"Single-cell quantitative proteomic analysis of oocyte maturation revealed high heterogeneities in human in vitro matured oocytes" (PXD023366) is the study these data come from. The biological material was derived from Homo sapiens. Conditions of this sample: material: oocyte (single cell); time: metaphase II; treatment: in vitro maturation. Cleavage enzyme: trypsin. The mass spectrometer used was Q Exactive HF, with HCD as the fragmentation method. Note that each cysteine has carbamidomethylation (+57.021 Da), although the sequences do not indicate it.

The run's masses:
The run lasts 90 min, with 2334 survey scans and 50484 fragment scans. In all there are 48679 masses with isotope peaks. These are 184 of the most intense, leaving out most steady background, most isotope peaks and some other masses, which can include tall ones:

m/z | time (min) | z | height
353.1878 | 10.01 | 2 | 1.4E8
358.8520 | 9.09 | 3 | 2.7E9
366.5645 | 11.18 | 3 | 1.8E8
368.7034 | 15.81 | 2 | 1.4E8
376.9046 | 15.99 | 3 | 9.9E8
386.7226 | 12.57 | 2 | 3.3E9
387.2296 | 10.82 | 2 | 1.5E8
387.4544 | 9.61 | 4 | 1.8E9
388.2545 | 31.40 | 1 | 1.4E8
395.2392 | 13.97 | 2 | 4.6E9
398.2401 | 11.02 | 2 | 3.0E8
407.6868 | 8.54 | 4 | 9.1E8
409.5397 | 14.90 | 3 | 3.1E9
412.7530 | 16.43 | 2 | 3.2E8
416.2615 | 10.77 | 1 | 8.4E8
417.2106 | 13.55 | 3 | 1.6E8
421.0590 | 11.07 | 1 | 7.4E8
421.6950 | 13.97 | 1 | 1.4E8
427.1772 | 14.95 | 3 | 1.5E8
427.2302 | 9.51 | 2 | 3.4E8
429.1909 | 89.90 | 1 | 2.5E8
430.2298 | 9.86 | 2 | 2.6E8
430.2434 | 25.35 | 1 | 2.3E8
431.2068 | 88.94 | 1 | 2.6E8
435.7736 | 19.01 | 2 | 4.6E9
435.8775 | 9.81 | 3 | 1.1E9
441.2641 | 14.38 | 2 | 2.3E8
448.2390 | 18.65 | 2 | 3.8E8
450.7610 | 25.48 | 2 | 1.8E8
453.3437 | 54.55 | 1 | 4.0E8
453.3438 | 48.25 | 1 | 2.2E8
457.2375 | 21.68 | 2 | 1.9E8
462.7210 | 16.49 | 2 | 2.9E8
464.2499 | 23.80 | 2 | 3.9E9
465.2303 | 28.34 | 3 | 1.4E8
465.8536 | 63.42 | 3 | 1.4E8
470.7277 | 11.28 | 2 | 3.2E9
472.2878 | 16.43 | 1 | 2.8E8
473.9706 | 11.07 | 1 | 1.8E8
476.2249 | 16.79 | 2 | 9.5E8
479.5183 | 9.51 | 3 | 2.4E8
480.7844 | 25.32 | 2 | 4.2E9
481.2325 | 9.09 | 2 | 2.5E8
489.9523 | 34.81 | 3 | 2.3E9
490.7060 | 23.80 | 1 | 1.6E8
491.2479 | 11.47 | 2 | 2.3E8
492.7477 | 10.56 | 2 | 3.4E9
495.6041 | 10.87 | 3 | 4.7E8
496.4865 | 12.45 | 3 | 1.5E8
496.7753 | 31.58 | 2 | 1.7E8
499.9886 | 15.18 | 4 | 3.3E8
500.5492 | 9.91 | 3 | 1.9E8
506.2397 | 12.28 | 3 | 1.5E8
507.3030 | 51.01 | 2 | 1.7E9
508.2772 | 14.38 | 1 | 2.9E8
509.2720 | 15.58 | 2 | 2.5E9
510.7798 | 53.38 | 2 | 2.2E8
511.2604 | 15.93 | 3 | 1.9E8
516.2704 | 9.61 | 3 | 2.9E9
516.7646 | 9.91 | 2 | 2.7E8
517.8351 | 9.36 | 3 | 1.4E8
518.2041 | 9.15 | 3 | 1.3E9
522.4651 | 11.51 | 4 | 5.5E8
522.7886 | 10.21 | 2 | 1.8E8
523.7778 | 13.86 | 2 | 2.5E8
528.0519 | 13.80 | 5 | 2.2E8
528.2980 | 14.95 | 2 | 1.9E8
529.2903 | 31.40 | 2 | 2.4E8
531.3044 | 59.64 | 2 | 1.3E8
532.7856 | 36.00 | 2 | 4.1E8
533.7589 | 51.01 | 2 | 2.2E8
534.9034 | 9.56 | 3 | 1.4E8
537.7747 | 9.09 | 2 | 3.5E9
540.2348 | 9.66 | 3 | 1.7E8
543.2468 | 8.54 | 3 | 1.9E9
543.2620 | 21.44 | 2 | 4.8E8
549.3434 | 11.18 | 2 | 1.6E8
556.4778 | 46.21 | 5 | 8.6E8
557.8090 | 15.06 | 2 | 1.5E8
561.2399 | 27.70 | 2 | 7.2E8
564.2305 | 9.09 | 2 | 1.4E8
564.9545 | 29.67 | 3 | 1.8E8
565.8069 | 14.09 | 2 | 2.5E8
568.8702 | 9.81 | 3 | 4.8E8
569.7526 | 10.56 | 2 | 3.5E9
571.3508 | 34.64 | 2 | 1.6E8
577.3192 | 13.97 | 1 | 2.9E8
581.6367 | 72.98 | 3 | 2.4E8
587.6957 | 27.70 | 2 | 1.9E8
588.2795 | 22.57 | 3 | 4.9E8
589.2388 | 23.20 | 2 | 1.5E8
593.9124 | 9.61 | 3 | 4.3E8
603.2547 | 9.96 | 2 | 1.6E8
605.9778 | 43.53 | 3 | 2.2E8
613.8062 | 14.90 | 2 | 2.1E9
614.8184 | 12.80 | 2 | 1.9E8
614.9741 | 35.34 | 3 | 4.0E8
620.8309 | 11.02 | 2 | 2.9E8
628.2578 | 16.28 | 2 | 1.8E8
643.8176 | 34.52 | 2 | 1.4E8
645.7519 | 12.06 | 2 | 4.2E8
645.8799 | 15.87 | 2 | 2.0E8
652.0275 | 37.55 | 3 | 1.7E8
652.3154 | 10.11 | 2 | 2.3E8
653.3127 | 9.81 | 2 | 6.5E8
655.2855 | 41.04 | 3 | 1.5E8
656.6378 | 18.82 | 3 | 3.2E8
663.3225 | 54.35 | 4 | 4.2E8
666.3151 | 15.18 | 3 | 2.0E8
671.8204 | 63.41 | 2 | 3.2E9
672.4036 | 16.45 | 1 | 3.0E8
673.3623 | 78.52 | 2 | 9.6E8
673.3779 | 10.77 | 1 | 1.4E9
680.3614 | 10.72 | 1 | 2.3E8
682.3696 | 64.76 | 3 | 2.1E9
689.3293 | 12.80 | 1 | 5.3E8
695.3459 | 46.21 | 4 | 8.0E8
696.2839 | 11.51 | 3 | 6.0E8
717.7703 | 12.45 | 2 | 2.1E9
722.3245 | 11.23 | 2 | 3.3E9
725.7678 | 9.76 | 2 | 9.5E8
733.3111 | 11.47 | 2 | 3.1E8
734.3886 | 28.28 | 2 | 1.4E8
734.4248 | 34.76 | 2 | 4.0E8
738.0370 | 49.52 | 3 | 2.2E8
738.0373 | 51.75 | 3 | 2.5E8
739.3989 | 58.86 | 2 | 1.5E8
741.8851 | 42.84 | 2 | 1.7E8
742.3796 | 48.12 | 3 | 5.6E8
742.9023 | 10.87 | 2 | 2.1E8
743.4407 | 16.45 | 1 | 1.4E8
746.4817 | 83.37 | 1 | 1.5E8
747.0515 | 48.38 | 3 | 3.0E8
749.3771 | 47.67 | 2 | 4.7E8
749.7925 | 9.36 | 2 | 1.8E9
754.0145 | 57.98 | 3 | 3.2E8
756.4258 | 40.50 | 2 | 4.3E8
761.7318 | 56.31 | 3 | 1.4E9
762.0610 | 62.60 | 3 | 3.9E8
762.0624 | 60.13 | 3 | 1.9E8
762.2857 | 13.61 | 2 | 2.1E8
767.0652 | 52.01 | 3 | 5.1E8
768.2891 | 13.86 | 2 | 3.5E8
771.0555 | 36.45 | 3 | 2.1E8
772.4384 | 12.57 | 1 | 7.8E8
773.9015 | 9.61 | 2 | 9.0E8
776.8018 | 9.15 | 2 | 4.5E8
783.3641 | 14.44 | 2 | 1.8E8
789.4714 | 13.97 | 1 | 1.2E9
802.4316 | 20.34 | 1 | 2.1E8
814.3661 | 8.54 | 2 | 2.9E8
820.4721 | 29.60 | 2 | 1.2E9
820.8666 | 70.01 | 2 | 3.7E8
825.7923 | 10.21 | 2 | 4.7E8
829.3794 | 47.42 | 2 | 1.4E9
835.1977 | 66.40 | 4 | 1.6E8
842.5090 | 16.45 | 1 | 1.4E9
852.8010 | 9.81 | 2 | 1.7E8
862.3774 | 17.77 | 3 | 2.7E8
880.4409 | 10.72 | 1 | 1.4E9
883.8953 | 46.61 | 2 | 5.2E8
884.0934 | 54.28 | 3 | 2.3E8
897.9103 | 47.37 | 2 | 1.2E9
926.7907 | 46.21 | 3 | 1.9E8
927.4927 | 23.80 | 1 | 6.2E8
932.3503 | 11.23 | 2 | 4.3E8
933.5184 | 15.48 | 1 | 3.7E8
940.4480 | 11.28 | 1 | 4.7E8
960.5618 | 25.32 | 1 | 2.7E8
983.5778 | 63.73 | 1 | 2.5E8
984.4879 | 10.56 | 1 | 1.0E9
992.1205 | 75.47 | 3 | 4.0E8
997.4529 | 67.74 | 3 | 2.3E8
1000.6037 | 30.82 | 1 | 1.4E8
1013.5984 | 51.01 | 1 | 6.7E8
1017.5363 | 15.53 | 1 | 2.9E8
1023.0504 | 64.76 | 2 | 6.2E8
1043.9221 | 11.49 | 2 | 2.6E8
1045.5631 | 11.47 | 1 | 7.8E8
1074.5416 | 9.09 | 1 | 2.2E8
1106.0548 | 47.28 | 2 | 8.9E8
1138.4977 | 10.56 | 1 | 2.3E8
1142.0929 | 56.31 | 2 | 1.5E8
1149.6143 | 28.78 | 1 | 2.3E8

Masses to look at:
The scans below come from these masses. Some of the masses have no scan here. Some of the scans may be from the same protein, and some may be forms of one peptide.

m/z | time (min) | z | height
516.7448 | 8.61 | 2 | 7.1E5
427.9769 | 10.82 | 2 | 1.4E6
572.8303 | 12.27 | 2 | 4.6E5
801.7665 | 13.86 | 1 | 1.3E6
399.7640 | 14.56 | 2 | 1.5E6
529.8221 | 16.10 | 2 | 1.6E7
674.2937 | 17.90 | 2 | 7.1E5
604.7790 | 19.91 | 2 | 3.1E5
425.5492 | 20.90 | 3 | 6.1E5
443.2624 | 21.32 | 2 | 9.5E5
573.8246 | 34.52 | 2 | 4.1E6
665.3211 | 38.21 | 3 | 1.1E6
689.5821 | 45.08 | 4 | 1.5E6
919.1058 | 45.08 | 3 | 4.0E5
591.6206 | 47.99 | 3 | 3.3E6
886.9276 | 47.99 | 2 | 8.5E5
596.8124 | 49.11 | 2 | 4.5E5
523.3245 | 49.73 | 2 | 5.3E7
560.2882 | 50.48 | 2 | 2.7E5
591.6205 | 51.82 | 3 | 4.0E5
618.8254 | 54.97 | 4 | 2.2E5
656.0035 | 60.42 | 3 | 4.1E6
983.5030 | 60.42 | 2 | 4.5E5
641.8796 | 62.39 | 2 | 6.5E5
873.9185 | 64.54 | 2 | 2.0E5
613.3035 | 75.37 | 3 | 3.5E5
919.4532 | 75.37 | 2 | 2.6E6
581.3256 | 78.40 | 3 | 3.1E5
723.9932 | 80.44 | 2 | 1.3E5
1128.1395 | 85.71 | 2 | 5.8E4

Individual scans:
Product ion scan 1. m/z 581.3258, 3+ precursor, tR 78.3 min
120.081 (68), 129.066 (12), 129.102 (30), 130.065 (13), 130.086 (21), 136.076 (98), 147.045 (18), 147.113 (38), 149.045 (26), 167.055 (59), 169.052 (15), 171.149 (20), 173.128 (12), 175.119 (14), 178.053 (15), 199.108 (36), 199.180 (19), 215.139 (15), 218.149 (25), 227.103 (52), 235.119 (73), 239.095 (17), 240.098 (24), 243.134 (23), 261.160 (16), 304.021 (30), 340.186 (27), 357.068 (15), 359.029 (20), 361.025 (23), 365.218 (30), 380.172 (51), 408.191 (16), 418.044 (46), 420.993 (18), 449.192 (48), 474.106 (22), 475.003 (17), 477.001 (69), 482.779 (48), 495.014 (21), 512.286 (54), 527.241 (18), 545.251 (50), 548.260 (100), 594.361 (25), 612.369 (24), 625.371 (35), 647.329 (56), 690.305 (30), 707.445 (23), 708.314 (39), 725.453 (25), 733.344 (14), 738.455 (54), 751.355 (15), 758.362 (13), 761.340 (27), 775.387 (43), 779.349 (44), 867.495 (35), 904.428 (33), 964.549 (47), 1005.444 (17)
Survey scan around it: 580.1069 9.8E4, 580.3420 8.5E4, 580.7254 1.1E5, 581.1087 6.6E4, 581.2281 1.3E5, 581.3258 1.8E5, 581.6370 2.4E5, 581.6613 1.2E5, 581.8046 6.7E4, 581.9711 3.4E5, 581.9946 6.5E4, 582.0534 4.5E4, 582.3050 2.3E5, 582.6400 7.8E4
Proposed peptides:
1. QIVLTGILEQVVNCR [0.99]
Protein: Vacuolar protein sorting-associated protein 35 (VPS35, Q96QK1)
What each peak is: y1 = 175.119, y3 = 449.192, y4 = 548.260, b6-H2O = 594.361, b6 = 612.369, y5 = 647.329, b7-H2O = 707.445, b7 = 725.453, y6-NH3 = 758.362, y6 = 775.387, y7 = 904.428
Likely also present: HPYFYAPELLFFAK [z=3] - y1 = 147.113, y2 = 218.149, b2 = 235.119, y3 = 365.218, y4 = 512.286, b4 = 545.251, y5 = 625.371, b5 = 708.314, y6 = 738.455, b6 = 779.349, y7 = 867.495, y8 = 964.549, b8 = 1005.444

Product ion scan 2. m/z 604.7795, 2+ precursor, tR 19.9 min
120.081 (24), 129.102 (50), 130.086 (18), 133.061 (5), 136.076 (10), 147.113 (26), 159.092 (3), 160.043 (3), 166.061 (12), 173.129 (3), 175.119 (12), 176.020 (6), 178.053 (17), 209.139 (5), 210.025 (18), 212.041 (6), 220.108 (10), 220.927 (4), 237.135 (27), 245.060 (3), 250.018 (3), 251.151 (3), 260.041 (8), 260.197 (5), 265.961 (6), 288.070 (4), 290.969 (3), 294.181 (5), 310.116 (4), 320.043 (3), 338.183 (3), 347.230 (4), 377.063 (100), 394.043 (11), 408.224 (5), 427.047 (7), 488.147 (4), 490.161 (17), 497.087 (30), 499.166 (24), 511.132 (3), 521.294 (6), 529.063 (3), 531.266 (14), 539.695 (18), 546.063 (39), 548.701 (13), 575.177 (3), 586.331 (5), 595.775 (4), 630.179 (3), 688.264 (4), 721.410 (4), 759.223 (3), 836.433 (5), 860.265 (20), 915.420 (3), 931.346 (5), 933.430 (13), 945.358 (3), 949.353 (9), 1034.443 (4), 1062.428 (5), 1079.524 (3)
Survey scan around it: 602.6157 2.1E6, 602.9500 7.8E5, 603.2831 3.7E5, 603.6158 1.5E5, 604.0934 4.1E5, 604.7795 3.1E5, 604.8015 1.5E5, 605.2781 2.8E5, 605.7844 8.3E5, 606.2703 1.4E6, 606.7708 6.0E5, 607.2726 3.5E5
Proposed peptides:
1. M(+15.99)D(-18.01)QDSLSSSLK [0.90]
Protein: Squalene synthase (FDFT1, P37268)
What each peak is: y1-H2O = 129.102, y1-NH3 = 130.086, y1 = 147.113, b2 = 245.060, y2 = 260.197, y3 = 347.230, b4 = 488.147, y5 = 521.294, y10^2 = 531.266, b5 = 575.177, prec-H2O^2 = 595.775, b6 = 688.264, y7 = 721.410, y8 = 836.433, b9-H2O = 931.346, b9 = 949.353, a10 = 1034.443, b10 = 1062.428

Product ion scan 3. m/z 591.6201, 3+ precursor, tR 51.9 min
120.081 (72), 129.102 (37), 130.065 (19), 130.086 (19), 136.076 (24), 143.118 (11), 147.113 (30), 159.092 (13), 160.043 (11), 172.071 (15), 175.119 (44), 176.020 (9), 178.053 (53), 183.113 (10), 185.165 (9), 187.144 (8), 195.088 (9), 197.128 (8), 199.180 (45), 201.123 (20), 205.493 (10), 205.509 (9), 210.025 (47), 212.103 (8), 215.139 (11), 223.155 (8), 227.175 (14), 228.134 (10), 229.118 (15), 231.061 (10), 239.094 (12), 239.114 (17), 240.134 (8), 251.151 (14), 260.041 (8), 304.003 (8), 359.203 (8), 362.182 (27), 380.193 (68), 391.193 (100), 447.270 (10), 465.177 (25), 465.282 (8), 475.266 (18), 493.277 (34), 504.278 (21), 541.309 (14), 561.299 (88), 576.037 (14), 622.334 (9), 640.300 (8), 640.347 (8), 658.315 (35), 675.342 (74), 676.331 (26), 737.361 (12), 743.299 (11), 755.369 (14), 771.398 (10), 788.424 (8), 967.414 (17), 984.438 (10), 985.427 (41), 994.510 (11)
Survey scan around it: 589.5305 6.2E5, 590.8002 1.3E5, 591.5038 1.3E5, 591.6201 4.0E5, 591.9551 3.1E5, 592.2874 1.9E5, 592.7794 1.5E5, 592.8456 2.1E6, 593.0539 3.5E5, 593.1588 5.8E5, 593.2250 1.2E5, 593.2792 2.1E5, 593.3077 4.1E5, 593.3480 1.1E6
Proposed peptides:
1. ELHIFDN(+0.98)DLNGISER [0.95]
Protein: NACHT, LRR and PYD domains-containing protein 11 (NLRP11, P59045)
What each peak is: Imm-F = 120.081, internal NG = 172.071, y1 = 175.119, internal IS-H2O = 183.113, internal IS = 201.123, a2 = 215.139, internal LH-CO = 223.155, internal LN = 228.134, internal DL = 229.118, internal DN(+0.98) = 231.061, internal LH = 251.151, b3-H2O = 362.182, b3 = 380.193, y3 = 391.193, a4 = 465.282, b4-H2O = 475.266, b4 = 493.277, y4 = 504.278, y5 = 561.299, b5-H2O = 622.334, b5 = 640.347, y6-NH3 = 658.315, y6 = 675.342, b6-H2O = 737.361, b6 = 755.369, y7-NH3 = 771.398, y7 = 788.424, b8-H2O = 967.414, b8 = 985.427

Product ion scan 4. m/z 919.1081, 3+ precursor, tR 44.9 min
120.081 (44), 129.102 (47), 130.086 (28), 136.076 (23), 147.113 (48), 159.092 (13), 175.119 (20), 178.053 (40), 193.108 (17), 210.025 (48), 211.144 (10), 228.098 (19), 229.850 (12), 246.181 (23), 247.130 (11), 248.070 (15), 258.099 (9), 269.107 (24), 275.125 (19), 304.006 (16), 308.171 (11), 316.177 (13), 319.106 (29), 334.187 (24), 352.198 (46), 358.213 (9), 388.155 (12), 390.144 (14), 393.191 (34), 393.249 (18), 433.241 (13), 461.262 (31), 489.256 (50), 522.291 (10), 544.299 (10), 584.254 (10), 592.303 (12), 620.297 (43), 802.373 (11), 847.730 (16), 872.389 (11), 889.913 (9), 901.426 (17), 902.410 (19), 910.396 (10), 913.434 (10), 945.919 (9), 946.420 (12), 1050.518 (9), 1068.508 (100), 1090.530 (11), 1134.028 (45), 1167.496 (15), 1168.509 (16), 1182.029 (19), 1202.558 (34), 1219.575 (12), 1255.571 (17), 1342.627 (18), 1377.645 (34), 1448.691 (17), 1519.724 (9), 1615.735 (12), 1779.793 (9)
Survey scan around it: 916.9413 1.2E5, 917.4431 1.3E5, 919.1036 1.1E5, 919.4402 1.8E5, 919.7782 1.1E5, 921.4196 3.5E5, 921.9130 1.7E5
Proposed peptides:
1. LTHHMPLFYCLYENREEEFVK [0.99]
Protein: NACHT, LRR and PYD domains-containing protein 11 (NLRP11, P59045)
What each peak is: Imm-F = 120.081, y1-H2O = 129.102, y1-NH3 = 130.086, Imm-Y = 136.076, y1 = 147.113, internal PL = 211.144, y2 = 246.181, internal HH-CO = 247.130, internal HM = 269.107, internal HH = 275.125, b3-H2O = 334.187, b3 = 352.198, internal PLF = 358.213, y3 = 393.249, a4 = 461.262, b4 = 489.256, y4 = 522.291, internal LFYC = 584.254, a5 = 592.303, b5 = 620.297, y19^3 = 847.730, y13^2 = 889.913, prec-NH3^3 = 913.434, y8 = 1050.518, y16^2 = 1068.508, y17^2 = 1134.028, b18^2 = 1182.029, y18^2 = 1202.558, b19^2 = 1255.571, y10 = 1342.627, y12 = 1615.735

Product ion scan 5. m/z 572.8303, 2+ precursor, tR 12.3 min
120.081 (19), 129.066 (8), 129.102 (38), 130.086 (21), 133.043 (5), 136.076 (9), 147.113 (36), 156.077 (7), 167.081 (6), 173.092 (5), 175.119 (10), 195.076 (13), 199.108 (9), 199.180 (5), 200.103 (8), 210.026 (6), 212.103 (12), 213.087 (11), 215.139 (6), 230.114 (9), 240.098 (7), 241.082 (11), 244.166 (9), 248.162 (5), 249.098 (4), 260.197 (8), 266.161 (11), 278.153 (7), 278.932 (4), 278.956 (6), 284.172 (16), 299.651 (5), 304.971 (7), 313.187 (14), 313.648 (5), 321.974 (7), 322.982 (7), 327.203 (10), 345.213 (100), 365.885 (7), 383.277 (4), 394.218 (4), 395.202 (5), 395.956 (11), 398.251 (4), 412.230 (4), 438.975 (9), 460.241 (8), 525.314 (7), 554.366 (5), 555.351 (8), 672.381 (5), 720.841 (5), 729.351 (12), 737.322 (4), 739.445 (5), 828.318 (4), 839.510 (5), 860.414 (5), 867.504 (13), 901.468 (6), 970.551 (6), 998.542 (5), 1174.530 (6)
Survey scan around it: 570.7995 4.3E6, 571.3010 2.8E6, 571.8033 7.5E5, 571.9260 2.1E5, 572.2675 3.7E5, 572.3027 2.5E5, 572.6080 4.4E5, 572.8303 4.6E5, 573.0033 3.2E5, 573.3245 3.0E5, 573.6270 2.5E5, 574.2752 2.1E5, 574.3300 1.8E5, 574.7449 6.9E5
Proposed peptides:
1. LIRPTASQMK [0.70]
Protein: NACHT, LRR and PYD domains-containing protein 11 (NLRP11, P59045), if the peptide is right
What each peak is: y1-H2O = 129.102, y1-NH3 = 130.086, y1 = 147.113, a2 = 199.180, y2 = 278.153, b3 = 383.277, b7 = 739.445, a8 = 839.510, b8 = 867.504, a9 = 970.551, b9 = 998.542

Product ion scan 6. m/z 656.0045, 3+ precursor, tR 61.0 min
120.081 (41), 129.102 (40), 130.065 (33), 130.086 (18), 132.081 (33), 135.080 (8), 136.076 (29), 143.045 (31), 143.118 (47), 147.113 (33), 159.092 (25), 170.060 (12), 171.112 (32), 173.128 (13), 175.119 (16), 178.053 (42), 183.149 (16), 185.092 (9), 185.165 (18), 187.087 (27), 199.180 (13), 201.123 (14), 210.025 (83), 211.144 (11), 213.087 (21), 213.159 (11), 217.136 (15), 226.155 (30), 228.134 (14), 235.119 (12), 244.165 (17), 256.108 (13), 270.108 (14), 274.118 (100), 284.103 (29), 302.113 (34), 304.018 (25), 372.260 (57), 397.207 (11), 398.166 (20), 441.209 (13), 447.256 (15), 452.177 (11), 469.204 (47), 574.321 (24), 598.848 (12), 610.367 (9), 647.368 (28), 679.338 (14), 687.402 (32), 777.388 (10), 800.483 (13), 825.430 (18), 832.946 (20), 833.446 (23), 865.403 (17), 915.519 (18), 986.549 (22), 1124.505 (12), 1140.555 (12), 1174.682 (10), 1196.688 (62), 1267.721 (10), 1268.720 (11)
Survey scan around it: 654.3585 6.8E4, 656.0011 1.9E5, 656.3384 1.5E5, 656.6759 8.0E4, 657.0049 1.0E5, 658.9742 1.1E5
Proposed peptides:
1. DWPDGQAPIADILSDPKK [0.99]
Protein: NACHT, LRR and PYD domains-containing protein 11 (NLRP11, P59045)
What each peak is: y1-H2O = 129.102, y1-NH3 = 130.086, y1 = 147.113, Imm-W = 159.092, internal PDG = 270.108, a2 = 274.118, b2-H2O = 284.103, b2 = 302.113, y3 = 372.260, internal PIAD = 397.207, internal PDGQ = 398.166, internal PDGQA = 469.204, y5 = 574.321, y11^2 = 598.848, y6 = 687.402, y7 = 800.483, y16^2 = 832.946, y16^2+i = 833.446, y8 = 915.519, y9 = 986.549, y11 = 1196.688, y12 = 1267.721, y12+i = 1268.720

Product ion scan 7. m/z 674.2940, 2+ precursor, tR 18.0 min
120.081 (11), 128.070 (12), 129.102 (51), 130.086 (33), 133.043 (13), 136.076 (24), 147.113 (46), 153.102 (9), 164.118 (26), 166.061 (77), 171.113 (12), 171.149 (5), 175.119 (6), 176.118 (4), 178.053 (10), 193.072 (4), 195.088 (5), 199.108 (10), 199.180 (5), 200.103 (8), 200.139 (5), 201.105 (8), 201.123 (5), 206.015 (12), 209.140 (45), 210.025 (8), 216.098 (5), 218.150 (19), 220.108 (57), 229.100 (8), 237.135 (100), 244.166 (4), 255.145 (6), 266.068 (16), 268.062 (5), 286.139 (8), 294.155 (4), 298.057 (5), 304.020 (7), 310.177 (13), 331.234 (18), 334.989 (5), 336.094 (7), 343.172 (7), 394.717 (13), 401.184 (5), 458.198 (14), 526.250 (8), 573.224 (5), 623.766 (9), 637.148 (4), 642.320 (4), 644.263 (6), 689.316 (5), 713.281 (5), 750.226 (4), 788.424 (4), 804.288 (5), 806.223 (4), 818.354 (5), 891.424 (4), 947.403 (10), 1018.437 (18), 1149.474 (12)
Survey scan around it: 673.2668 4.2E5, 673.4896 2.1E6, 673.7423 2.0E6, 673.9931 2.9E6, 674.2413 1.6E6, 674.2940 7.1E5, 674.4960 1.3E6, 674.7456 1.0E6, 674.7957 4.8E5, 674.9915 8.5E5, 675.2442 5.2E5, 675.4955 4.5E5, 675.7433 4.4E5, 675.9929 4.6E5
Proposed peptides:
1. TPMAEEYSEYK [0.99]
Protein: Protein FAM13A (FAM13A, O94988)
What each peak is: y1-H2O = 129.102, y1-NH3 = 130.086, Imm-Y = 136.076, y1 = 147.113, a2 = 171.113, b2 = 199.108, y2 = 310.177, b4 = 401.184, y4 = 526.250, y10^2 = 623.766, y5 = 689.316, y6 = 818.354, y7 = 947.403, y8 = 1018.437, y9 = 1149.474

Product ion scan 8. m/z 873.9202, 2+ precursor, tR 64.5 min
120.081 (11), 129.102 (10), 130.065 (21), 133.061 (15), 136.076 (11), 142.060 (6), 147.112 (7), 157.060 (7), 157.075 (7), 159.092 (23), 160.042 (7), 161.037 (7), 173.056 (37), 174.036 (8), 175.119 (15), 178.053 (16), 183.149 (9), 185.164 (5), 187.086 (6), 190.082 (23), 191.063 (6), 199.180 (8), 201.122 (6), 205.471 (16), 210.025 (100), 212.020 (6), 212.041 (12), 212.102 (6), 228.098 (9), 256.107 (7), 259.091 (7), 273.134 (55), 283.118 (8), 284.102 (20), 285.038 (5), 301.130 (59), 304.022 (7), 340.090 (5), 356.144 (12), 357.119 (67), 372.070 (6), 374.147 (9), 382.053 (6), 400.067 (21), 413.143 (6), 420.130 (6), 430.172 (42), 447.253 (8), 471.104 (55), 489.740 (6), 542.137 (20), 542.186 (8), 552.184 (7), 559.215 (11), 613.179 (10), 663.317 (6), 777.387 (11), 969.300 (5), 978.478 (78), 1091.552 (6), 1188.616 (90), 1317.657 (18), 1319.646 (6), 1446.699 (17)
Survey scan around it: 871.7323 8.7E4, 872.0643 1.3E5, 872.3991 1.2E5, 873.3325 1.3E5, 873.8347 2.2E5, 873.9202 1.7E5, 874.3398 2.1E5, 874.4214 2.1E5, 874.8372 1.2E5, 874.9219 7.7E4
Proposed peptides:
1. NWEEPIPAFSSWQR [0.99]
Protein: Protein FAM13A (FAM13A, O94988)
What each peak is: Imm-F = 120.081, Imm-W = 159.092, y1 = 175.119, internal EE = 259.091, a2 = 273.134, b2-H2O = 283.118, b2-NH3 = 284.102, b2 = 301.130, internal EEP = 356.144, b3-NH3 = 413.143, b3 = 430.172, y8^2 = 489.740, b4-NH3 = 542.186, b4 = 559.215, y5 = 663.317, y8 = 978.478, y10 = 1188.616, y11 = 1317.657, y12 = 1446.699

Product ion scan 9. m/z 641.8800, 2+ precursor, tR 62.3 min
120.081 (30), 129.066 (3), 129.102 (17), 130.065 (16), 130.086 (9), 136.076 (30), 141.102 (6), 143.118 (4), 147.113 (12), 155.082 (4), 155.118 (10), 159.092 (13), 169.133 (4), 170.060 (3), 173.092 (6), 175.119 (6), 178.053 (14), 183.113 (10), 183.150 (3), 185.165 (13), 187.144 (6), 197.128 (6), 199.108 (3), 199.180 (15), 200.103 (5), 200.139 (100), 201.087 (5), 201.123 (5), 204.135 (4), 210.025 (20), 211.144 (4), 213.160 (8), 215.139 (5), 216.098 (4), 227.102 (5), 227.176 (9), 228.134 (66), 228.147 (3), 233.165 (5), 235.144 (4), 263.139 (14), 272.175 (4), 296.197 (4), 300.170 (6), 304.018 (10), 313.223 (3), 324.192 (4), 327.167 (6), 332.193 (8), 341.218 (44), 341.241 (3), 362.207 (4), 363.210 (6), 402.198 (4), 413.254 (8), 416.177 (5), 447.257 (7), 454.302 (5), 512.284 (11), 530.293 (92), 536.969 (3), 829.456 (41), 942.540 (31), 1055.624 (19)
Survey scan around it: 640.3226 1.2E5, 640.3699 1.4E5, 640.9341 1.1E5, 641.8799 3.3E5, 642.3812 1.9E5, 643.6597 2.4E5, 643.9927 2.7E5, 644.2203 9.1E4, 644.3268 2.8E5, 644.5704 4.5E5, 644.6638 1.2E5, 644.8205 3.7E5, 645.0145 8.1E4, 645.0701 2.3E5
Proposed peptides:
1. NIIIWLPTGAGK [0.99]
Protein: ATP-dependent RNA helicase DHX58 (DHX58, Q96C10)
What each peak is: internal GA = 129.066, y1-H2O = 129.102, y1-NH3 = 130.086, y1 = 147.113, Imm-W = 159.092, internal LP-CO = 183.150, internal PT = 199.108, internal II-CO = 199.180, a2 = 200.139, y2 = 204.135, internal LP = 211.144, internal II = 227.176, b2 = 228.134, internal IW-CO = 272.175, internal IW = 300.170, a3 = 313.223, b3-NH3 = 324.192, internal PTGA = 327.167, y4 = 332.193, b3 = 341.218, internal IIW = 413.254, b4 = 454.302, y6-H2O = 512.284, y6 = 530.293, y8 = 829.456, y9 = 942.540, y10 = 1055.624

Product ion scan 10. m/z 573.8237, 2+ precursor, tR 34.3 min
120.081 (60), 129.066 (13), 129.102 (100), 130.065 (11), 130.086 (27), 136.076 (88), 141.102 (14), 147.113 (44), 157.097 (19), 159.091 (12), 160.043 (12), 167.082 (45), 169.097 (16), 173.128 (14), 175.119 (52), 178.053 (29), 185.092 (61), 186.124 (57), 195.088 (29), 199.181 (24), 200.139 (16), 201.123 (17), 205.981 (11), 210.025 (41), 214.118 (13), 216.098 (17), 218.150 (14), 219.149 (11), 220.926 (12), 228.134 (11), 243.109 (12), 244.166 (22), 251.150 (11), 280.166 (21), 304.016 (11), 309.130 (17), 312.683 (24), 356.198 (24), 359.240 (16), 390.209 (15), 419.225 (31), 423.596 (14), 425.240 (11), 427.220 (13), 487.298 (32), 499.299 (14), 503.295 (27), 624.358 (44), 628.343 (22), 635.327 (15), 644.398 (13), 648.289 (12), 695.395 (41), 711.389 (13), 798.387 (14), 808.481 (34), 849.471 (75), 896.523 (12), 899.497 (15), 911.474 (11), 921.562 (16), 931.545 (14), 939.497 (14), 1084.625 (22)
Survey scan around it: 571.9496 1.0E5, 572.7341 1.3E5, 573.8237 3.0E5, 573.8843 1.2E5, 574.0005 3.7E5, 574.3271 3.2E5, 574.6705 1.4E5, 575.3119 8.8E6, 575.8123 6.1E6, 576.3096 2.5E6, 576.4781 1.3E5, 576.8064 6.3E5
Proposed peptides:
1. TNSSLAELIAK [0.70]
Protein: NACHT, LRR and PYD domains-containing protein 11 (NLRP11, P59045), if the peptide is right
What each peak is: y1-H2O = 129.102, y1-NH3 = 130.086, y1 = 147.113, y2-H2O = 200.139, y2-NH3 = 201.123, b2 = 216.098, y2 = 218.150, y6 = 644.398, y9 = 931.545

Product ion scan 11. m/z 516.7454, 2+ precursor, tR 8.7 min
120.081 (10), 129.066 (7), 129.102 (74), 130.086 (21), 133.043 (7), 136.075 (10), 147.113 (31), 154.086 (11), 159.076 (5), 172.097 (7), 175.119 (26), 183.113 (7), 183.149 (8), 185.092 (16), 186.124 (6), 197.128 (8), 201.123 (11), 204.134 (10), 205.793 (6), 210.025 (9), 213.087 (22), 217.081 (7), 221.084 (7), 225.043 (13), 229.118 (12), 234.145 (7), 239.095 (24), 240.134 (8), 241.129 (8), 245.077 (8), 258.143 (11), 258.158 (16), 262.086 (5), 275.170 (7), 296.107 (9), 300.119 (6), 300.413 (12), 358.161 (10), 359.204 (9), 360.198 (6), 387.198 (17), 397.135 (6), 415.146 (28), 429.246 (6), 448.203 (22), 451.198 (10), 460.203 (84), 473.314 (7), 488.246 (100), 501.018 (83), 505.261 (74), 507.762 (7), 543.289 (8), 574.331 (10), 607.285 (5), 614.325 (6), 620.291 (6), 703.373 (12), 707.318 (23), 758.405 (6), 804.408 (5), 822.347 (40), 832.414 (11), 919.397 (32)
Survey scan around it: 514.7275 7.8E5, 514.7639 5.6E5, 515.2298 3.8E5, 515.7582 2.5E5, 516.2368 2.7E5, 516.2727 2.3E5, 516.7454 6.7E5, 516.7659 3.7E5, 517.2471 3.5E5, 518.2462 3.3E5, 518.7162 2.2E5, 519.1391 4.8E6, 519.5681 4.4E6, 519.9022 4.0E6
Proposed peptides:
1. IPDSDPSSSK [0.99]
Protein: Squalene synthase (FDFT1, P37268)
What each peak is: y1-H2O = 129.102, y1-NH3 = 130.086, y1 = 147.113, a2 = 183.149, y2 = 234.145, internal PDS = 300.119, internal PDSD = 415.146, y9-H2O^2 = 451.198, y9^2 = 460.203, y5 = 505.261, y6 = 620.291, y7 = 707.318, y8 = 822.347, y9 = 919.397

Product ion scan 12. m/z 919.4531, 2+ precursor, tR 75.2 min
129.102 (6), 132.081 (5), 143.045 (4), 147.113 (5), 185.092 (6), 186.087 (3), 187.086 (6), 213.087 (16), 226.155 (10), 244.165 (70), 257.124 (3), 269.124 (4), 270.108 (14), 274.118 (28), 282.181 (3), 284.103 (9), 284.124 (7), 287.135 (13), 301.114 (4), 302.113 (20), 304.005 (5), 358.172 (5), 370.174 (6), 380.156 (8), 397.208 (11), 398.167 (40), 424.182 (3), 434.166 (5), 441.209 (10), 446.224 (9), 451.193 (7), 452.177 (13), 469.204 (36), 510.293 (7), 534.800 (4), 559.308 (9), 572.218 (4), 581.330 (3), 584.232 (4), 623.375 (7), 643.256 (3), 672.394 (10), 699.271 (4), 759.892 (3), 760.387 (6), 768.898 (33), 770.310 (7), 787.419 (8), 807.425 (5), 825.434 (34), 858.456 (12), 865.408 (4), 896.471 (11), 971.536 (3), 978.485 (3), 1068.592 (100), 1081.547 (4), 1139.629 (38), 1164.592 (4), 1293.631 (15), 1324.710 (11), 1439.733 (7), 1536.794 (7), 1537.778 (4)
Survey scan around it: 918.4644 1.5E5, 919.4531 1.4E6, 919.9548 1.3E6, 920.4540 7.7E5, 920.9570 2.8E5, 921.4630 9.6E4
Compared with scan 6, this peptide measures about 128.10 Da lighter. Shared peaks include scan 6's b2 and y1. Shifted by that mass: that scan's y3 to 244.165 (y2 here), y5 to 446.224 (y4 here), y6 to 559.308 (y5 here), y7 to 672.394 (y6 here), y8 to 787.419 (y7 here).
Proposed peptides:
1. DWPDGQAPIADILSDPK [0.99]
Protein: NACHT, LRR and PYD domains-containing protein 11 (NLRP11, P59045)
What each peak is: y1-H2O = 129.102, y1 = 147.113, internal PD-CO = 185.092, internal GQ = 186.087, internal PD = 213.087, y2-H2O = 226.155, y2 = 244.165, internal GQA = 257.124, internal PDG = 270.108, a2 = 274.118, internal API = 282.181, b2-H2O = 284.103, internal DGQ = 301.114, b2 = 302.113, internal PIAD = 397.208, internal PDGQ = 398.167, y4 = 446.224, internal PDGQA = 469.204, internal PIADI = 510.293, y10^2 = 534.800, y5 = 559.308, internal PIADIL = 623.375, y6 = 672.394, b6 = 699.271, y15-H2O^2 = 759.892, y15-NH3^2 = 760.387, y15^2 = 768.898, b7 = 770.310, y7 = 787.419, y8 = 858.456, y9 = 971.536, y10 = 1068.592, y11 = 1139.629, y13 = 1324.710, y14 = 1439.733, y15 = 1536.794

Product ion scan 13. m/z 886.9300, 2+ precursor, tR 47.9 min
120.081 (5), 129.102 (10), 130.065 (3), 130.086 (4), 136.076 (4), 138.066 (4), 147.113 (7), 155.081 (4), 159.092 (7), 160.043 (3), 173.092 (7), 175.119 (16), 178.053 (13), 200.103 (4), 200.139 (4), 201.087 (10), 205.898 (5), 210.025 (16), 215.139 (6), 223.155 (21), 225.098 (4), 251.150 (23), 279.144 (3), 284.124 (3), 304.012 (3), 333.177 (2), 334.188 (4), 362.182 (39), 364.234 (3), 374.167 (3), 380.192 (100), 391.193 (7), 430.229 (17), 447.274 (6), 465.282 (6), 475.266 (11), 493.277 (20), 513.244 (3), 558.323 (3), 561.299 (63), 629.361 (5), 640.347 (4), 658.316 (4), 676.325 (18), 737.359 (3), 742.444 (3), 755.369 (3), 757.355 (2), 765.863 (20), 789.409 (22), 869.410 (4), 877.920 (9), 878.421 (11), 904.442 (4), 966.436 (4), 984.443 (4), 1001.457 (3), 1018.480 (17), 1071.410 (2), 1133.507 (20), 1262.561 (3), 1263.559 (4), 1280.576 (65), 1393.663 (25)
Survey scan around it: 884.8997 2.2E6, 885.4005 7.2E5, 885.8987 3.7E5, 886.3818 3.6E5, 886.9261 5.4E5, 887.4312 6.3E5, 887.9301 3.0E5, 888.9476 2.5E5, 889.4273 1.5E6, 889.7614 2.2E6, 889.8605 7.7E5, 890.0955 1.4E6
The same neutral mass as scan 3, in a different charge state, but 4 min earlier. A modification may sit on another residue here, which would move the fragments between the two sites. The peaks in common include scan 3's b3, b4, b5, b6, y1, y3 and y5.
Proposed peptides:
1. ELHIFDNDLN(+0.98)GISER [0.99]
Protein: NACHT, LRR and PYD domains-containing protein 11 (NLRP11, P59045)
What each peak is: Imm-F = 120.081, y1 = 175.119, a2 = 215.139, internal LH-CO = 223.155, internal LH = 251.150, b3-H2O = 362.182, internal LHI = 364.234, y3-NH3 = 374.167, b3 = 380.192, y3 = 391.193, a4 = 465.282, b4-H2O = 475.266, b4 = 493.277, internal HIFD = 513.244, y5 = 561.299, b5 = 640.347, y6-H2O = 658.316, y6 = 676.325, b6-H2O = 737.359, b6 = 755.369, y13-NH3^2 = 757.355, y13^2 = 765.863, y7 = 789.409, b7 = 869.410, prec-H2O^2 = 877.920, prec-NH3^2 = 878.421, y8 = 904.442, b8-H2O = 966.436, b8 = 984.443, y9-NH3 = 1001.457, y9 = 1018.480, y10 = 1133.507, y11-H2O = 1262.561, y11-NH3 = 1263.559, y11 = 1280.576, y12 = 1393.663

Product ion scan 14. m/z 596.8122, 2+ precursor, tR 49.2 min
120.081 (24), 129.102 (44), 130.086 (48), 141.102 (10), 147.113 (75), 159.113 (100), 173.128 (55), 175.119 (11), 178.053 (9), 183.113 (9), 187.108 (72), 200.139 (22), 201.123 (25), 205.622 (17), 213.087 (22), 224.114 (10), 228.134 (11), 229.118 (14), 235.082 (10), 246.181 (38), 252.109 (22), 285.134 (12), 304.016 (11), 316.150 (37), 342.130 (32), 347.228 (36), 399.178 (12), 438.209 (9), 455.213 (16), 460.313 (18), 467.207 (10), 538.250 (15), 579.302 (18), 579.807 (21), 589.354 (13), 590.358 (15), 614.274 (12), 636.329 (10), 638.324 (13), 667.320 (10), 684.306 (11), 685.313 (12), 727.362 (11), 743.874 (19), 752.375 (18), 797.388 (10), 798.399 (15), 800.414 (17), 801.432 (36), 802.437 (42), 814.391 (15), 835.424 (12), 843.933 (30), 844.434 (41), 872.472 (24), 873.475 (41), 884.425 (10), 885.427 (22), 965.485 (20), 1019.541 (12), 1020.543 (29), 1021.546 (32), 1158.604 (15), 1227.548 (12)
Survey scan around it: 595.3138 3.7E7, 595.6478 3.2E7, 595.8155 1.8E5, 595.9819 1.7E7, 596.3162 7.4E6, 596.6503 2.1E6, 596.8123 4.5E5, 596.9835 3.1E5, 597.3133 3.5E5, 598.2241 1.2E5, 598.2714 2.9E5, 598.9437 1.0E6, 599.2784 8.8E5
Proposed peptides: unknown

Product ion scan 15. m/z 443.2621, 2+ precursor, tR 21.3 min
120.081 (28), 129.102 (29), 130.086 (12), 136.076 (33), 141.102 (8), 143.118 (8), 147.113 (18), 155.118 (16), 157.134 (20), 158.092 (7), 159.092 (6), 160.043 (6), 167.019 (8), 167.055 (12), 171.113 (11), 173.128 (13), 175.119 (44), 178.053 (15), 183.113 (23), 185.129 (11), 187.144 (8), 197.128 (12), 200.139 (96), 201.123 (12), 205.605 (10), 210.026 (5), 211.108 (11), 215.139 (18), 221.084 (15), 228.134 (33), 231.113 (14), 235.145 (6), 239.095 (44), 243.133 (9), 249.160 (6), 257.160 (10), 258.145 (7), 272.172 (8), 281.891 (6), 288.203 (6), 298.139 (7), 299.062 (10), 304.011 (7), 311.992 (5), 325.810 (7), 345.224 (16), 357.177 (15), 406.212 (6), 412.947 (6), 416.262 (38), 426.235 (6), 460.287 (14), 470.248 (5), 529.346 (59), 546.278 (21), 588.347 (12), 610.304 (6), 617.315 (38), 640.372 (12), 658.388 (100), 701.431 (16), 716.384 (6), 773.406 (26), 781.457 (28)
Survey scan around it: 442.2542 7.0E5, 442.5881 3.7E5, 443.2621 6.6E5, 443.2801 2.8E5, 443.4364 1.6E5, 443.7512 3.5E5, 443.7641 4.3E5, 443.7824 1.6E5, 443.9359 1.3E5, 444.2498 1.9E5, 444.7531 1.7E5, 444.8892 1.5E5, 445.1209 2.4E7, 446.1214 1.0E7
Proposed peptides:
1. NLELAAVR [0.99]
Protein: Enoyl-[acyl-carrier-protein] reductase, mitochondrial (MECR, Q9BV79)
What each peak is: y1-NH3 = 158.092, y1 = 175.119, a2 = 200.139, b2-NH3 = 211.108, b2 = 228.134, y2-NH3 = 257.160, y3 = 345.224, b3 = 357.177, y4 = 416.262, y5 = 529.346, y6-H2O = 640.372, y6 = 658.388

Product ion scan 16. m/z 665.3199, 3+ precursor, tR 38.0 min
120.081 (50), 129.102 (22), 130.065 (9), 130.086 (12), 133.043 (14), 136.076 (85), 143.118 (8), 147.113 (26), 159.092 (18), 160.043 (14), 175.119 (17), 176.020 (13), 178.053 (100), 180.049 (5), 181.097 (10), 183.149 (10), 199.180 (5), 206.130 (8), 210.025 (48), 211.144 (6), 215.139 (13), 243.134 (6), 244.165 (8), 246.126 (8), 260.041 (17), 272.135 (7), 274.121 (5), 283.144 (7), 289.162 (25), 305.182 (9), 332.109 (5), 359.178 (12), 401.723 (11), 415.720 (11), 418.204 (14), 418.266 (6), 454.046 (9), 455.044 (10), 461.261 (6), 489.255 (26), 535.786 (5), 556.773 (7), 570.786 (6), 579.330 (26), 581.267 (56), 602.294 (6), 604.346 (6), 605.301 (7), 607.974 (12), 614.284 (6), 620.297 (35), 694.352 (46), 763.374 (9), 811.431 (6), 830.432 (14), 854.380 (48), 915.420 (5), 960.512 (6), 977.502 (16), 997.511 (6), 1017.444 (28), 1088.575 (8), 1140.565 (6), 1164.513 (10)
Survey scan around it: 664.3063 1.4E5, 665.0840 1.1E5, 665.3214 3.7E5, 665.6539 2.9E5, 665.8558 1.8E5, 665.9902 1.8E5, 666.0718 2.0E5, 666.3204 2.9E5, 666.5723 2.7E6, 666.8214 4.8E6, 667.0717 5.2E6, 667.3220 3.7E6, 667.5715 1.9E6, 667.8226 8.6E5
Against scan 4, the neutral mass is about 761.36 Da lighter. The peaks in common include scan 4's b4 and b5. Shifted by that mass: that scan's y8 to 289.162 (y2 here), y10 to 581.267 (y4 here), y12 to 854.380 (y6 here).
Proposed peptides:
1. LTHHMPLFYCLYENR [0.99]
Protein: NACHT, LRR and PYD domains-containing protein 11 (NLRP11, P59045)
What each peak is: Imm-F = 120.081, Imm-C(cam) = 133.043, Imm-Y = 136.076, y1 = 175.119, internal PL-CO = 183.149, internal PL = 211.144, b2 = 215.139, internal CL-CO = 246.126, y2-NH3 = 272.135, internal CL = 274.121, y2 = 289.162, b6^2 = 359.178, b7^2 = 415.720, y3 = 418.204, a4 = 461.261, b4 = 489.255, b9^2 = 570.786, y4 = 581.267, b5 = 620.297, y5 = 694.352, b7 = 830.432, y6 = 854.380, b8 = 977.502, y7 = 1017.444, b9 = 1140.565, y8 = 1164.513
Likely also present: LEQDQLWIGTK [z=2] - y1 = 147.113, b2 = 243.134, y3 = 305.182, y4 = 418.266, y5 = 604.346, y8 = 960.512, y9 = 1088.575

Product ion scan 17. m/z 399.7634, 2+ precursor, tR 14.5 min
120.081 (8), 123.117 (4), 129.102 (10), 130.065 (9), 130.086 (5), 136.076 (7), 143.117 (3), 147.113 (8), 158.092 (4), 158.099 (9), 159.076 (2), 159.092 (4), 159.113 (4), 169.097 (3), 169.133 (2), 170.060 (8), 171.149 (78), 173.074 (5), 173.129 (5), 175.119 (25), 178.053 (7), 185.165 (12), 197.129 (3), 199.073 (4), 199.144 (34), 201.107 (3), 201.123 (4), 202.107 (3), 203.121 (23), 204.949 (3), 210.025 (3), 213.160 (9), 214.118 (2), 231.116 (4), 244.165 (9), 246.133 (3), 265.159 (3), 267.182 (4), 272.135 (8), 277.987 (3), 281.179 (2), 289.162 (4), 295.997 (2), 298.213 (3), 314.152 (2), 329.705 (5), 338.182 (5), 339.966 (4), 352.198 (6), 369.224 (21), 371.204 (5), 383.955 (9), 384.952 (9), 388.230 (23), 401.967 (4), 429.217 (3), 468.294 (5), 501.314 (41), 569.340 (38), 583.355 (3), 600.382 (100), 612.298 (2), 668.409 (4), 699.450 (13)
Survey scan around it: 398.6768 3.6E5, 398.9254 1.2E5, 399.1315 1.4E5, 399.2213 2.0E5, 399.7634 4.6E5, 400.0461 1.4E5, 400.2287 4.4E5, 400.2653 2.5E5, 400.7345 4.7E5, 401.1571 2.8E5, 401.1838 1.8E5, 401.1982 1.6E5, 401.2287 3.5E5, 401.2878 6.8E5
Proposed peptides:
1. VVVLVNR [0.99]
Protein: ATP-dependent RNA helicase DHX58 (DHX58, Q96C10)
What each peak is: y1-NH3 = 158.092, a2 = 171.149, y1 = 175.119, internal VL-CO = 185.165, b2 = 199.144, internal VL = 213.160, internal VN = 214.118, y2-NH3 = 272.135, y2 = 289.162, b3 = 298.213, y3-NH3 = 371.204, y3 = 388.230, y4 = 501.314, y5-NH3 = 583.355, y5 = 600.382, y6 = 699.450
Likely also present: MVTVPPR [z=2] - b2 = 231.116, y3 = 369.224, y4 = 468.294, y5 = 569.340, y6 = 668.409

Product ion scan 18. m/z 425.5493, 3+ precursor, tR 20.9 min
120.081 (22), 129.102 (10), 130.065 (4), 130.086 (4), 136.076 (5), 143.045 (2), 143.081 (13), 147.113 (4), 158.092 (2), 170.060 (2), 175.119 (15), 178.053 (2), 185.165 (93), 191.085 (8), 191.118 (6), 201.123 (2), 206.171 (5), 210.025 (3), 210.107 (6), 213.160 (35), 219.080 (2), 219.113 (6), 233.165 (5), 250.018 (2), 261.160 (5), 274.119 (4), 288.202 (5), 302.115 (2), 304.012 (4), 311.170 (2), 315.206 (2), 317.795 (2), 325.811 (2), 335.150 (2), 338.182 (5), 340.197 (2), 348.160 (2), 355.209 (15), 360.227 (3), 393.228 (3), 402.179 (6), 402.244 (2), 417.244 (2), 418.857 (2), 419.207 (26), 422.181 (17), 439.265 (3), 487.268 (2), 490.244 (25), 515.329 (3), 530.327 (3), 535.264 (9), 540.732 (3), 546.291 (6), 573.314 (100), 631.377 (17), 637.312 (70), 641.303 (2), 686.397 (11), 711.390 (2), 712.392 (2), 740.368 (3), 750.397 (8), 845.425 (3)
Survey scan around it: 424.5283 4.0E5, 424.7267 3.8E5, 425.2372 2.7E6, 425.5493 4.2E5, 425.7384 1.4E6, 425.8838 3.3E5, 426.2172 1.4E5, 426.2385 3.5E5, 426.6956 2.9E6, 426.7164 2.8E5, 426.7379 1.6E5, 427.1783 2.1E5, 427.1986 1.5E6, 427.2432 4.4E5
Proposed peptides:
1. DWKPGGVISCR [0.90]
Protein: ATP-dependent RNA helicase DHX58 (DHX58, Q96C10)
What each peak is: y1-NH3 = 158.092, y1 = 175.119, a2 = 274.119, b2 = 302.115, y2 = 335.150, y3 = 422.181, y9^2 = 487.268, y4 = 535.264, b6 = 641.303, b7 = 740.368, y8 = 845.425
Likely also present: VLFAPM(+15.99)R [z=2] - b2 = 213.160, b3 = 360.227, y3 = 419.207, y4 = 490.244, y5 = 637.312, y6 = 750.397

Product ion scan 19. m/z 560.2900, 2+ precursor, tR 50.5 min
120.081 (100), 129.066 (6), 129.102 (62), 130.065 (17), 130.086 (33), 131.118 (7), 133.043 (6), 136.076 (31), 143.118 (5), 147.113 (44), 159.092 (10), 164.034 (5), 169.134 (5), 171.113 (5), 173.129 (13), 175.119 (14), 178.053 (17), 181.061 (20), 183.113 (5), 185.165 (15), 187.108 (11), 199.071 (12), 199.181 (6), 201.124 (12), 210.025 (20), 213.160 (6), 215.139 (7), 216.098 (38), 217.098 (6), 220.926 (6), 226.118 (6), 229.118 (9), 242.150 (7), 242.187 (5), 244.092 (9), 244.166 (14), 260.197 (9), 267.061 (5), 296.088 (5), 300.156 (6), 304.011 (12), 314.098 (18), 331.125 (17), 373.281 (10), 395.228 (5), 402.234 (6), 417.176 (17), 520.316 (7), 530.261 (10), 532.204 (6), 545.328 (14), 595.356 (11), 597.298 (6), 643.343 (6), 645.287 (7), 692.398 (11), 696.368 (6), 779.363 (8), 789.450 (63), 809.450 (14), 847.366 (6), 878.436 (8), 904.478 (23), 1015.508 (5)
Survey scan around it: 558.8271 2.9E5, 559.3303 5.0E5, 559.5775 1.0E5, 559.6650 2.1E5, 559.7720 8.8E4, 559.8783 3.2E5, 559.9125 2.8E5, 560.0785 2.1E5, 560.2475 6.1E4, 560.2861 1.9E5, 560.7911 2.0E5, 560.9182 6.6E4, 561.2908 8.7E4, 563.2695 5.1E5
Proposed peptides:
1. SQDPFGDLLK [0.99]
Protein: ATP-dependent RNA helicase DHX58 (DHX58, Q96C10)
What each peak is: Imm-F = 120.081, y1-H2O = 129.102, y1-NH3 = 130.086, y1 = 147.113, b2-NH3 = 199.071, internal DL-CO = 201.124, b2 = 216.098, internal DL = 229.118, y2-H2O = 242.187, internal QD = 244.092, y2 = 260.197, b3-NH3 = 314.098, b3 = 331.125, y3 = 373.281, y7^2 = 395.228, internal DPFG = 417.176, internal PFGDL = 530.261, y5 = 545.328, internal PFGDLL = 643.343, y6 = 692.398, y7 = 789.450, y8 = 904.478, y9-NH3 = 1015.508

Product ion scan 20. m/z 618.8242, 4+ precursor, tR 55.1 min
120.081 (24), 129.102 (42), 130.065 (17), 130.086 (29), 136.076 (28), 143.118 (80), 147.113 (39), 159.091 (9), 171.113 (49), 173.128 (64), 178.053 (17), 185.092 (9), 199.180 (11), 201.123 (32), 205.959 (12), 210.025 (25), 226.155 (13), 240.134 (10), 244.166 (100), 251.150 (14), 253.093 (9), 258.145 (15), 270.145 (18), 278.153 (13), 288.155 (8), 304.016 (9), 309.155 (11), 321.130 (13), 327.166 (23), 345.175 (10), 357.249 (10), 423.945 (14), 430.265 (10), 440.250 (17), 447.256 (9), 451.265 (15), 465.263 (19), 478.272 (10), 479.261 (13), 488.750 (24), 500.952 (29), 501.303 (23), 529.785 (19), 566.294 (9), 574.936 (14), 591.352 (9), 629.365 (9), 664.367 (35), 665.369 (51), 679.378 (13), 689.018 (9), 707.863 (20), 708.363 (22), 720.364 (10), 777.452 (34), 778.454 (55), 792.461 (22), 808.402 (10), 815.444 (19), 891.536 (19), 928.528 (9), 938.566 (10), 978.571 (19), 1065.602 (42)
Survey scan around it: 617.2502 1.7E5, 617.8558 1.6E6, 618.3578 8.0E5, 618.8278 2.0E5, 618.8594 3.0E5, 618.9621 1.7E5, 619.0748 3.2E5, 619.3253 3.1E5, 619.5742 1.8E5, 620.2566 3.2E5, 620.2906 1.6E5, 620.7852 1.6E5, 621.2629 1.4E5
Proposed peptides:
1. SLLHDILHEPTCQISHLSLMK [0.99]
Protein: NACHT, LRR and PYD domains-containing protein 11 (NLRP11, P59045)
What each peak is: y1-H2O = 129.102, y1-NH3 = 130.086, y1 = 147.113, a2 = 173.128, b2 = 201.123, y2 = 278.153, b4 = 451.265, b8^2 = 465.263, y4 = 478.272, internal LLHD = 479.261, b9^2 = 529.785, b5 = 566.294, y5 = 591.352, b6 = 679.378, y12^2 = 707.863, y12^2+i = 708.363, y18^3 = 720.364, b7 = 792.461, y7 = 815.444, y8 = 928.528

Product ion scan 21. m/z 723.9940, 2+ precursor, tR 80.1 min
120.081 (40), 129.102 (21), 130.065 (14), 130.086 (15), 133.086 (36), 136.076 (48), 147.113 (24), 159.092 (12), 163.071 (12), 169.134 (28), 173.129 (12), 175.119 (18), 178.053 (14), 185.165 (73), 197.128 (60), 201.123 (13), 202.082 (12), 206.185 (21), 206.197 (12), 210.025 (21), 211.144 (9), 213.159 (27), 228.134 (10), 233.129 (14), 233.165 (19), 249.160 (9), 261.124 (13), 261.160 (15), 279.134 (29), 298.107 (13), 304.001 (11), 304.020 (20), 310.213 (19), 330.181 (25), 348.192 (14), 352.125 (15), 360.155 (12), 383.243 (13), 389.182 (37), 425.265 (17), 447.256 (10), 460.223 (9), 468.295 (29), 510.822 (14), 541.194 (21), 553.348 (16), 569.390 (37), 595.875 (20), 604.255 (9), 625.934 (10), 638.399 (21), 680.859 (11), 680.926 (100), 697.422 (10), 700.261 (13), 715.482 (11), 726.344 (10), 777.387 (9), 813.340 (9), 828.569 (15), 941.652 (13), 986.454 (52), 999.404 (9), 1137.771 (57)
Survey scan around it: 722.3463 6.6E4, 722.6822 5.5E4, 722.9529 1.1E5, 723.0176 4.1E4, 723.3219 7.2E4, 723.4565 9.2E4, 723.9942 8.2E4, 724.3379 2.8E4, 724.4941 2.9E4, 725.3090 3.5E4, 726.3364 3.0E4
Proposed peptides:
1. VPIPVLLVSLLKR [0.99]
Protein: NACHT, LRR and PYD domains-containing protein 11 (NLRP11, P59045)
What each peak is: a2 = 169.134, y1 = 175.119, b2 = 197.128, b3 = 310.213, y10^2 = 569.390, y11^2 = 625.934, y6 = 715.482, y7 = 828.569, y8 = 941.652, y10 = 1137.771

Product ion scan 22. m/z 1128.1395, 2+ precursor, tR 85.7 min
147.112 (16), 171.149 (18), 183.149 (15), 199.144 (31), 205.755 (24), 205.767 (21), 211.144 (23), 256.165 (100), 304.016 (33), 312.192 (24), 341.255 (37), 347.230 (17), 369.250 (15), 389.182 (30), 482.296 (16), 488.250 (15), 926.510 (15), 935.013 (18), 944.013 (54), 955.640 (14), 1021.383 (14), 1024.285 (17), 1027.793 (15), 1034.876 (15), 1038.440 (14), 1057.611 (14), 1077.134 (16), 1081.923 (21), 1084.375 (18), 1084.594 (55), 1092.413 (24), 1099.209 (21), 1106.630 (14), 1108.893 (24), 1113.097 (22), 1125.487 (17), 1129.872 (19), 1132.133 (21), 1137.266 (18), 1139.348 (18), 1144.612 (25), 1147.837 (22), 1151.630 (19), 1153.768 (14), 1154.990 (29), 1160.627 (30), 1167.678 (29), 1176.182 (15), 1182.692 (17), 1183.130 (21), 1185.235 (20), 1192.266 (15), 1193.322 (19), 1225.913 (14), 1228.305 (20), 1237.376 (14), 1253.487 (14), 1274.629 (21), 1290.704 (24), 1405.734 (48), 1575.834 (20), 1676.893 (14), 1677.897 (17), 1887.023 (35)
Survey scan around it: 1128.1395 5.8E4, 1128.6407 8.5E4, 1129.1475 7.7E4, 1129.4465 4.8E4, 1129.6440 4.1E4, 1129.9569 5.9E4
Proposed peptides:
1. VVGLPLTGLN(+0.98)TQTQQLLMTVK [0.90]
Protein: NACHT, LRR and PYD domains-containing protein 11 (NLRP11, P59045)
What each peak is: y1 = 147.112, a2 = 171.149, b2 = 199.144, b3 = 256.165, internal PLT = 312.192, a4 = 341.255, y3 = 347.230, b4 = 369.250, internal PLTGL = 482.296, y17-H2O^2 = 935.013, y17^2 = 944.013, y11 = 1290.704, y12 = 1405.734, y14 = 1575.834, y15 = 1676.893, y15+i = 1677.897, y17 = 1887.023

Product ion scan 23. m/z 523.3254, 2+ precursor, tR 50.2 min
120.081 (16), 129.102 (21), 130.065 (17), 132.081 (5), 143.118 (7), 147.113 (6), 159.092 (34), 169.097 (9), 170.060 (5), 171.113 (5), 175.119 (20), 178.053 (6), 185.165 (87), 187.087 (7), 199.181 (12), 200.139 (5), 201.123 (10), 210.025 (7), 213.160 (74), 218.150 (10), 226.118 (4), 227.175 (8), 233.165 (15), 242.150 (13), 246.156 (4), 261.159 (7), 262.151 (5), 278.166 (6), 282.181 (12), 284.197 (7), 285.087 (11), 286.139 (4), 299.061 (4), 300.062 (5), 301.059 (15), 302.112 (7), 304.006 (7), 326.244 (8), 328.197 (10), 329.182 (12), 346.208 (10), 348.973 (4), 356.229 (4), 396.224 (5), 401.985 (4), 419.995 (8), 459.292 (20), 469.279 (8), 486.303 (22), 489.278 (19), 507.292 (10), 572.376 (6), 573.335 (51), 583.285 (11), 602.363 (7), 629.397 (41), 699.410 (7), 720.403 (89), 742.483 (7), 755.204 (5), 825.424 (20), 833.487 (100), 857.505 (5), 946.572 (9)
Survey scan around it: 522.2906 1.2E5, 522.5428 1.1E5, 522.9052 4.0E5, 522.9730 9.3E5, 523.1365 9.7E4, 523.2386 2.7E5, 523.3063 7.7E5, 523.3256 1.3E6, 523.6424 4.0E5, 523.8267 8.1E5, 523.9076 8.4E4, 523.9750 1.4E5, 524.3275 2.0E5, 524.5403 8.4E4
Proposed peptides:
1. VLLFSPTLR [0.99]
Protein: NACHT, LRR and PYD domains-containing protein 11 (NLRP11, P59045)
What each peak is: Imm-F = 120.081, y1 = 175.119, a2 = 185.165, internal LL-CO = 199.181, b2 = 213.160, internal LL = 227.175, internal LF-CO = 233.165, internal LF = 261.159, y5-H2O^2 = 278.166, internal SPT = 286.139, b3 = 326.244, y4-NH3 = 469.279, y4 = 486.303, y5 = 573.335, y6 = 720.403, y7 = 833.487, y8 = 946.572

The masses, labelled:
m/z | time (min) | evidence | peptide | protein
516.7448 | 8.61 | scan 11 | IPDSDPSSSK | FDFT1
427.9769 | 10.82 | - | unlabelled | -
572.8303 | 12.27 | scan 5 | LIRPTASQMK (uncertain) | NLRP11, if the peptide is right
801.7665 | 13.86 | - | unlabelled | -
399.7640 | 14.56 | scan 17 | VVVLVNR | DHX58
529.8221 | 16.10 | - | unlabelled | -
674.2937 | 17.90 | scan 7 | TPMAEEYSEYK | FAM13A
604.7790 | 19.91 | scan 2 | M(+15.99)D(-18.01)QDSLSSSLK | FDFT1
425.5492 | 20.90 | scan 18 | DWKPGGVISCR | DHX58
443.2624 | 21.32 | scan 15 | NLELAAVR | MECR
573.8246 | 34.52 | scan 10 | TNSSLAELIAK (uncertain) | NLRP11, if the peptide is right
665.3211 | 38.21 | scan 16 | LTHHMPLFYCLYENR | NLRP11
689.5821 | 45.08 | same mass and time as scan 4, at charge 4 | LTHHMPLFYCLYENREEEFVK | NLRP11
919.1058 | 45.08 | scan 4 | LTHHMPLFYCLYENREEEFVK | NLRP11
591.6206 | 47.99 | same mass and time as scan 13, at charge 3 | ELHIFDNDLN(+0.98)GISER | NLRP11
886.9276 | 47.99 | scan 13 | ELHIFDNDLN(+0.98)GISER | NLRP11
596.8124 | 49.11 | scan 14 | unlabelled | -
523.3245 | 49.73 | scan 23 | VLLFSPTLR | NLRP11
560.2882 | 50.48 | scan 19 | SQDPFGDLLK | DHX58
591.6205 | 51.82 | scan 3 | ELHIFDN(+0.98)DLNGISER | NLRP11
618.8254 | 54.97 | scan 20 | SLLHDILHEPTCQISHLSLMK | NLRP11
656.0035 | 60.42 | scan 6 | DWPDGQAPIADILSDPKK | NLRP11
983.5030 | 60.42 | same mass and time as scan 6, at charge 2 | DWPDGQAPIADILSDPKK | NLRP11
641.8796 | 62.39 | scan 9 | NIIIWLPTGAGK | DHX58
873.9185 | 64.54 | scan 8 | NWEEPIPAFSSWQR | FAM13A
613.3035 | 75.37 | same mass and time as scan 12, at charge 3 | DWPDGQAPIADILSDPK | NLRP11
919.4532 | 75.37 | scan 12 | DWPDGQAPIADILSDPK | NLRP11
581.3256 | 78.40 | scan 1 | QIVLTGILEQVVNCR | VPS35
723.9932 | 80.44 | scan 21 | VPIPVLLVSLLKR | NLRP11
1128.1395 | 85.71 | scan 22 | VVGLPLTGLN(+0.98)TQTQQLLMTVK | NLRP11

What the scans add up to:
- Scans 2 and 11: 2 peptides of Squalene synthase (FDFT1, P37268). These scans cover residues 31-41 and 349-358 of its 417 residues.
- Scans 3, 4, 6, 12, 13, 16, 20, 21, 22 and 23: 9 peptides of NACHT, LRR and PYD domains-containing protein 11 (NLRP11, P59045). These scans cover residues 206-223, 253-265, 539-559, 637-651, 707-727, 798-806 and 950-970 of its 1033 residues. Scans 5 and 10 may belong here too.
- Scans 7 and 8: 2 peptides of Protein FAM13A (FAM13A, O94988). These scans cover residues 573-586 and 990-1000 of its 1023 residues.
- Scans 9, 17, 18 and 19: 4 peptides of ATP-dependent RNA helicase DHX58 (DHX58, Q96C10). These scans cover residues 19-30, 50-56, 225-234 and 603-613 of its 678 residues.